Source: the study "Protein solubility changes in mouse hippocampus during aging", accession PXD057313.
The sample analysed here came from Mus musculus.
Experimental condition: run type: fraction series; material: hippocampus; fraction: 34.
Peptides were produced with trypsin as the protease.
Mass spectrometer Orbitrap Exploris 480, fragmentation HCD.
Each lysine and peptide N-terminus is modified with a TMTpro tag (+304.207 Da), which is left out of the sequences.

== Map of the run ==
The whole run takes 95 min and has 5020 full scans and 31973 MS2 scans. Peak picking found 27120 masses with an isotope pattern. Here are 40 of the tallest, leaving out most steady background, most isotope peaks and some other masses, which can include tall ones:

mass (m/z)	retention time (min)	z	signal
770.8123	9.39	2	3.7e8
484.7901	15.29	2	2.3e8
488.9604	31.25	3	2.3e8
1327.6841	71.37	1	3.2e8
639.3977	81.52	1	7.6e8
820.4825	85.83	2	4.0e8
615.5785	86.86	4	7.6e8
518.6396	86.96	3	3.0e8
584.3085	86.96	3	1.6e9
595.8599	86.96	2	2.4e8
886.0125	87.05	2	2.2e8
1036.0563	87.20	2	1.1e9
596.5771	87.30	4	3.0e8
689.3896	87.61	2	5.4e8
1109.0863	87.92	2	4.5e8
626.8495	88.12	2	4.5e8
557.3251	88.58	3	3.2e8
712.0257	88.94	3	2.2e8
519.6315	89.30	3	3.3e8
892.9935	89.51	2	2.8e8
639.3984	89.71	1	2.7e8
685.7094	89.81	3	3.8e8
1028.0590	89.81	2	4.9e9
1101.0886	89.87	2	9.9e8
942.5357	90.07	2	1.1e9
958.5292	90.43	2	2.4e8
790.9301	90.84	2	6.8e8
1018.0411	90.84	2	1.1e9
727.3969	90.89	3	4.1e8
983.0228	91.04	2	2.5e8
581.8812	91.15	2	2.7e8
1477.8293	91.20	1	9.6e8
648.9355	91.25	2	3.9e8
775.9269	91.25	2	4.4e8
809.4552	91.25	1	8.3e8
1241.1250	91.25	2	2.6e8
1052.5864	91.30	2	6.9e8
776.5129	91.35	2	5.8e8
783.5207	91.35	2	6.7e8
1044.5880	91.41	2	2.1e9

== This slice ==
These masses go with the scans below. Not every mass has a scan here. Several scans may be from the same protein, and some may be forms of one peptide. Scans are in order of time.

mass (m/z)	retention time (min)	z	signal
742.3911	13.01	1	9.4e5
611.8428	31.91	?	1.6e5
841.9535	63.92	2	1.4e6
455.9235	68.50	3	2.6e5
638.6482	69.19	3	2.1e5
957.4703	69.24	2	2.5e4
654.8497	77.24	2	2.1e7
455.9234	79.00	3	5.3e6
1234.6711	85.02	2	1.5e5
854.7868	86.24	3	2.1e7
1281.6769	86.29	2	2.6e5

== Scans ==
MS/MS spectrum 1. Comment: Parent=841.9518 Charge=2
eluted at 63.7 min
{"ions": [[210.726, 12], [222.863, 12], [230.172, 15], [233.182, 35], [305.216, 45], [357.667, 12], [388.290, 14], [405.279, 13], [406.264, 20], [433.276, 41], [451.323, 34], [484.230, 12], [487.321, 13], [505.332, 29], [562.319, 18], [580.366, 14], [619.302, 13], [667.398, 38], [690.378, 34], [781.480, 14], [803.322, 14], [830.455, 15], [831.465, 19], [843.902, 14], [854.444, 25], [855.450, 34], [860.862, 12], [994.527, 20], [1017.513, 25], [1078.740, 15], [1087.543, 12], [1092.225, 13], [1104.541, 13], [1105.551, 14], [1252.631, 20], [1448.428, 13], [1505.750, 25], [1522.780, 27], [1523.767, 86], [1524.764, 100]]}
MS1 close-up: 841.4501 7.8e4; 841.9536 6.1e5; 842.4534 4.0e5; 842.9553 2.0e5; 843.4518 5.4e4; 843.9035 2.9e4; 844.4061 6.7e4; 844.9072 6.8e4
What each peak is: 305.216: tag ion; 405.279: a1; 433.276: b1; 451.323: y1; 562.319: b2; 580.366: y2; 667.398: y3; 690.378: b3; 830.455: y4
Putative peptide: QEQYYSEK (high)

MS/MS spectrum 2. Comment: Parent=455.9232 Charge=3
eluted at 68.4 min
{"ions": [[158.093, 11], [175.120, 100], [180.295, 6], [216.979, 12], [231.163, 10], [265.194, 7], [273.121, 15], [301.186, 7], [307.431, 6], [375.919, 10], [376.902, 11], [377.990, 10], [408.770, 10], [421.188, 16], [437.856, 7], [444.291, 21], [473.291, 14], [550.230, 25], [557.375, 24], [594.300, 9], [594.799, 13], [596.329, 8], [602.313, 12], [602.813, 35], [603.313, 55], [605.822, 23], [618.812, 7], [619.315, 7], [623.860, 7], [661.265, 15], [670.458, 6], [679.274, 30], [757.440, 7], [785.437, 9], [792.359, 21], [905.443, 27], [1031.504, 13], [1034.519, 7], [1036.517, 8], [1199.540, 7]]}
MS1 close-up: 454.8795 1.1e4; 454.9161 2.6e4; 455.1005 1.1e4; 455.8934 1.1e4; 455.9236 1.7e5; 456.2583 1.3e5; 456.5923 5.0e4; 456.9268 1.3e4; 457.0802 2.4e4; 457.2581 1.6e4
What each peak is: 158.093: y1-NH3; 175.120: y1; 231.163: b1++; 273.121: y2-NH3; 408.770: b4++; 421.188: y3; 473.291: b5++; 550.230: y4; 557.375: b2-NH3; 596.329: b7++; 661.265: y5-H2O; 670.458: b3-NH3; 679.274: y5; 792.359: y6; 905.443: y7
Putative peptide: RIIEEMDR (high)

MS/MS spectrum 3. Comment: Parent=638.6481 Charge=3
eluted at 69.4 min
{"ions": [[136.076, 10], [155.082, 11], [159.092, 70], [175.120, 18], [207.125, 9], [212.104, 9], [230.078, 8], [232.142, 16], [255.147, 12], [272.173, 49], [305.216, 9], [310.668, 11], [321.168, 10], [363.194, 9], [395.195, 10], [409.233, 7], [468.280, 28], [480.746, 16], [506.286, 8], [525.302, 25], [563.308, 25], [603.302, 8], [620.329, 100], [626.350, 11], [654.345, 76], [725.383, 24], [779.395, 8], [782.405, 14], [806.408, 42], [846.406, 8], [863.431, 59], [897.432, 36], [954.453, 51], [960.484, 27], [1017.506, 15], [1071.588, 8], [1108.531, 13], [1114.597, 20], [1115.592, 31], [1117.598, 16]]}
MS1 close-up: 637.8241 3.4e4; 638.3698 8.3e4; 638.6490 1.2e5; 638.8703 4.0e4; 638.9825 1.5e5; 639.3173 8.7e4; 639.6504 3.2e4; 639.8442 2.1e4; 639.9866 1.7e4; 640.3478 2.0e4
What each peak is: 136.076: imm Y; 155.082: int(GP); 159.092: imm W; 175.120: y1; 212.104: int(GPG); 230.078: int(GDG); 255.147: y2-NH3; 272.173: y2; 305.216: tag ion; 310.668: y6++; 395.195: y7-NH3++; 409.233: y3; 468.280: b1; 480.746: y9++; 506.286: y4; 525.302: b2; 563.308: y5; 603.302: y6-NH3; 620.329: y6; 626.350: a3; 654.345: b3; 725.383: b4; 782.405: b5; 806.408: y7; 846.406: y8-NH3; 863.431: y8; 897.432: b6; 954.453: b7; 960.484: y9; 1017.506: y10; 1108.531: b9
Putative peptide: YGEAGDGPGWGGPHPR (high)

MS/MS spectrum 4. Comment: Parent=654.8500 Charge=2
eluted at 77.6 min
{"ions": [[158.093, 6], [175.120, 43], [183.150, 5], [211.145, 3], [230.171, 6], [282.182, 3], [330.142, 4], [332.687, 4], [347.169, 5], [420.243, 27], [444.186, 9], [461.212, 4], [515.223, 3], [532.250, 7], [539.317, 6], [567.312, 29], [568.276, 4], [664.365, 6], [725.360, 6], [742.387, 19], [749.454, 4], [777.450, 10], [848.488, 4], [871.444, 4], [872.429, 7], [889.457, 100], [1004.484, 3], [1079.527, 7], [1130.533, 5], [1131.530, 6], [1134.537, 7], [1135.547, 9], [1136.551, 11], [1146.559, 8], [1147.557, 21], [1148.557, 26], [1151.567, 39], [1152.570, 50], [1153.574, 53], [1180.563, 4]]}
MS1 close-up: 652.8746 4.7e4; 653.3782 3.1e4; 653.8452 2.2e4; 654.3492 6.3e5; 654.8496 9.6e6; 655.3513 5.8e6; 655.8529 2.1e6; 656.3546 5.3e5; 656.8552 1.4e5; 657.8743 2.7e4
What each peak is: 158.093: y1-NH3; 175.120: y1; 183.150: int(PI-CO); 211.145: int(PI); 282.182: int(PIA); 330.142: y3-NH3; 347.169: y3; 420.243: b1; 444.186: y4-NH3; 461.212: y4; 515.223: y5-NH3; 532.250: y5; 539.317: a2; 567.312: b2; 568.276: int(PIANGD); 664.365: b3; 725.360: y7-NH3; 742.387: y7; 749.454: a4; 777.450: b4; 848.488: b5; 871.444: y8-H2O; 872.429: y8-NH3; 889.457: y8
Putative peptide: DFPIANGDR (high)

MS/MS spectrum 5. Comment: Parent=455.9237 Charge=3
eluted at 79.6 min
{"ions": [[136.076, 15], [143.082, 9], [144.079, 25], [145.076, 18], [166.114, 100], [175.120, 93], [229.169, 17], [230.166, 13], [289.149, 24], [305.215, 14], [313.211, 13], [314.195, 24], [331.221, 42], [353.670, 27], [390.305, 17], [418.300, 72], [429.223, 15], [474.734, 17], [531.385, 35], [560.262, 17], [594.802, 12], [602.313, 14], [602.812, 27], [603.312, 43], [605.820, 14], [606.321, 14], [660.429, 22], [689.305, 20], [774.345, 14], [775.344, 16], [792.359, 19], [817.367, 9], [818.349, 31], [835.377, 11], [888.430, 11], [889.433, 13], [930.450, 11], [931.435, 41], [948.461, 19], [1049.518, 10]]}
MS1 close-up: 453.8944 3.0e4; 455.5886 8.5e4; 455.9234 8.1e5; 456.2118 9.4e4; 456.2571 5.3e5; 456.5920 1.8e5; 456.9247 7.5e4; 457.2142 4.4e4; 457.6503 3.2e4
What each peak is: 166.114: y2++; 175.120: y1; 289.149: y4++; 305.215: tag ion; 313.211: y2-H2O; 314.195: y2-NH3; 331.221: y2; 353.670: y5++; 390.305: a1; 418.300: b1; 429.223: y3-NH3; 474.734: y7++; 531.385: b2; 560.262: y4-NH3; 660.429: b3; 689.305: y5-NH3; 817.367: y6-H2O; 818.349: y6-NH3; 835.377: y6; 930.450: y7-H2O; 931.435: y7-NH3; 948.461: y7
Putative peptide: IIEEMDRR (high)

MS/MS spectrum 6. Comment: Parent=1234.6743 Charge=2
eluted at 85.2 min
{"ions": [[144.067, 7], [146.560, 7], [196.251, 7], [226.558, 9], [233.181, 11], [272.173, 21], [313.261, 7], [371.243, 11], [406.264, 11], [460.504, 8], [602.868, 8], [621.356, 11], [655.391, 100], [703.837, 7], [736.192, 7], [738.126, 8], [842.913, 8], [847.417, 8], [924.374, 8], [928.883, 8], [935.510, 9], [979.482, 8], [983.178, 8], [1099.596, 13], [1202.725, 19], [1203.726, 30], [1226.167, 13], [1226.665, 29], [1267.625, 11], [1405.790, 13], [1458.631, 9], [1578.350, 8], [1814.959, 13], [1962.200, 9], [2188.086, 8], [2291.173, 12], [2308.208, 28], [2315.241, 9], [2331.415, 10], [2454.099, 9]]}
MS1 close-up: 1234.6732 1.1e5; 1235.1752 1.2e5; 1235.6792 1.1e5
What each peak is: 272.173: y2; 371.243: y3; 406.264: b1; 621.356: b3; 655.391: y6; 935.510: b6; 1202.725: y8; 1226.167: precursor-NH3++; 1226.665: precursor-NH3++ M+1
Putative peptide: TSQNTVESDKDGNLVPR (fairly high)

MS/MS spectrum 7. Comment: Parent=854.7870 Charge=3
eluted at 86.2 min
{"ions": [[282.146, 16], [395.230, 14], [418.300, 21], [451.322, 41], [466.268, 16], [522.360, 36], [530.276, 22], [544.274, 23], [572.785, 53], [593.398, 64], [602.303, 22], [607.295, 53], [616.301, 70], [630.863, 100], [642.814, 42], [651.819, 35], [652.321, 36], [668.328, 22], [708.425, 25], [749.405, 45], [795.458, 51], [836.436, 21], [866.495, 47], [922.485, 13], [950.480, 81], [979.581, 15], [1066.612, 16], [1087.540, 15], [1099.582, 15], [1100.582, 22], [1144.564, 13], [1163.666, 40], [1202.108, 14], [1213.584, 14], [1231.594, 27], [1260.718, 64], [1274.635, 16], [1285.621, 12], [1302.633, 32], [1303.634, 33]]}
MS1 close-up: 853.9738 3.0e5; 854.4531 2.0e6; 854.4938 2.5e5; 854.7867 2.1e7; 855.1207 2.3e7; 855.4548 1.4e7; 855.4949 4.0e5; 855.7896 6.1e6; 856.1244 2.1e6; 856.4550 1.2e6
What each peak is: 282.146: int(PPS); 395.230: int(PPSL); 418.300: b1; 451.322: y1; 466.268: int(PPSLA); 522.360: y2; 544.274: b7++; 572.785: b8++; 593.398: y3; 607.295: b9-H2O++; 616.301: b9++; 630.863: y10++; 642.814: b10-H2O++; 651.819: b10++; 652.321: b10++ M+1; 708.425: y4; 749.405: b4; 795.458: y5; 836.436: b5; 866.495: y6; 922.485: a6; 950.480: b6; 979.581: y7; 1066.612: y8; 1087.540: b7; 1144.564: b8; 1163.666: y9; 1213.584: b9-H2O; 1231.594: b9; 1260.718: y10; 1274.635: a10; 1302.633: b10; 1303.634: b10 M+1
Putative peptide: ISEDSNHGSAPPSLASDAAK (high)

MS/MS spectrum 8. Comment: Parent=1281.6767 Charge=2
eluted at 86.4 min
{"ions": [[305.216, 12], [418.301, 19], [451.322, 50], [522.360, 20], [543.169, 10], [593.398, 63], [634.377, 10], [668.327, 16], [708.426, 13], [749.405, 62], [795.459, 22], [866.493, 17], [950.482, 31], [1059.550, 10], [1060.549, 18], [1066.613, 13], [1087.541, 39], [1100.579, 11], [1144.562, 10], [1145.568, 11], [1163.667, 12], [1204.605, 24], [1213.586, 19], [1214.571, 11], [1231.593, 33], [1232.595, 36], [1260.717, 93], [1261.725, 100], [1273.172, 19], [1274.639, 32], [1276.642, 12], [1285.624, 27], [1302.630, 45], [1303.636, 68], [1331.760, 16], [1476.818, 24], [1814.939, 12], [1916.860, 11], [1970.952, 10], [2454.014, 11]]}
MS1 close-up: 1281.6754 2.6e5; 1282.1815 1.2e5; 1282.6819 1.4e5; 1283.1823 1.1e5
The same neutral mass as scan 7, in a different charge state and at about the same time. Shared peaks include scan 7's y2, y3, y4, y5, y6, y8, y9 and y10.
What each peak is: 305.216: tag ion; 418.301: b1; 451.322: y1; 522.360: y2; 593.398: y3; 634.377: b3; 708.426: y4; 749.405: b4; 795.459: y5; 866.493: y6; 950.482: b6; 1059.550: a7; 1066.613: y8; 1087.541: b7; 1144.562: b8; 1145.568: b8 M+1; 1163.667: y9; 1213.586: b9-H2O; 1214.571: b9-NH3; 1231.593: b9; 1232.595: b9 M+1; 1260.717: y10; 1261.725: y10 M+1; 1273.172: precursor-NH3++; 1274.639: a10; 1302.630: b10; 1303.636: b10 M+1; 1331.760: y11
Putative peptide: ISEDSNHGSAPPSLASDAAK (high)

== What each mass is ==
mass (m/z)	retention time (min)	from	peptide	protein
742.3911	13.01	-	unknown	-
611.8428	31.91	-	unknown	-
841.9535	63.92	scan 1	QEQYYSEK	Plcb1
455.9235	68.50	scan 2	RIIEEMDR	Gria3
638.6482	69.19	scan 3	YGEAGDGPGWGGPHPR	Vars1
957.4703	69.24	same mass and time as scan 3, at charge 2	YGEAGDGPGWGGPHPR	Vars1
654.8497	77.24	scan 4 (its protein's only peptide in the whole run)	DFPIANGDR	Ca2 (rests on one peptide)
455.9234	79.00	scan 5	IIEEMDRR	Gria3
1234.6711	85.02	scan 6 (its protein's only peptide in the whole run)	TSQNTVESDKDGNLVPR	Kalrn (or a close relative) (rests on one peptide)
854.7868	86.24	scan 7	ISEDSNHGSAPPSLASDAAK	Plcb1
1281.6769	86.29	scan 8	ISEDSNHGSAPPSLASDAAK	Plcb1

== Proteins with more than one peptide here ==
- Scans 1, 7 and 8: 2 peptides of 1-phosphatidylinositol 4,5-bisphosphate phosphodiesterase beta-1 (Plcb1, Q9Z1B3). These scans cover residues 1021-1028 and 1173-1192 of its 1216 residues.
- Scans 2 and 5: 2 peptides of Glutamate receptor 3 (Gria3, Q9Z2W9). These scans cover residues 198-206 of its 888 residues.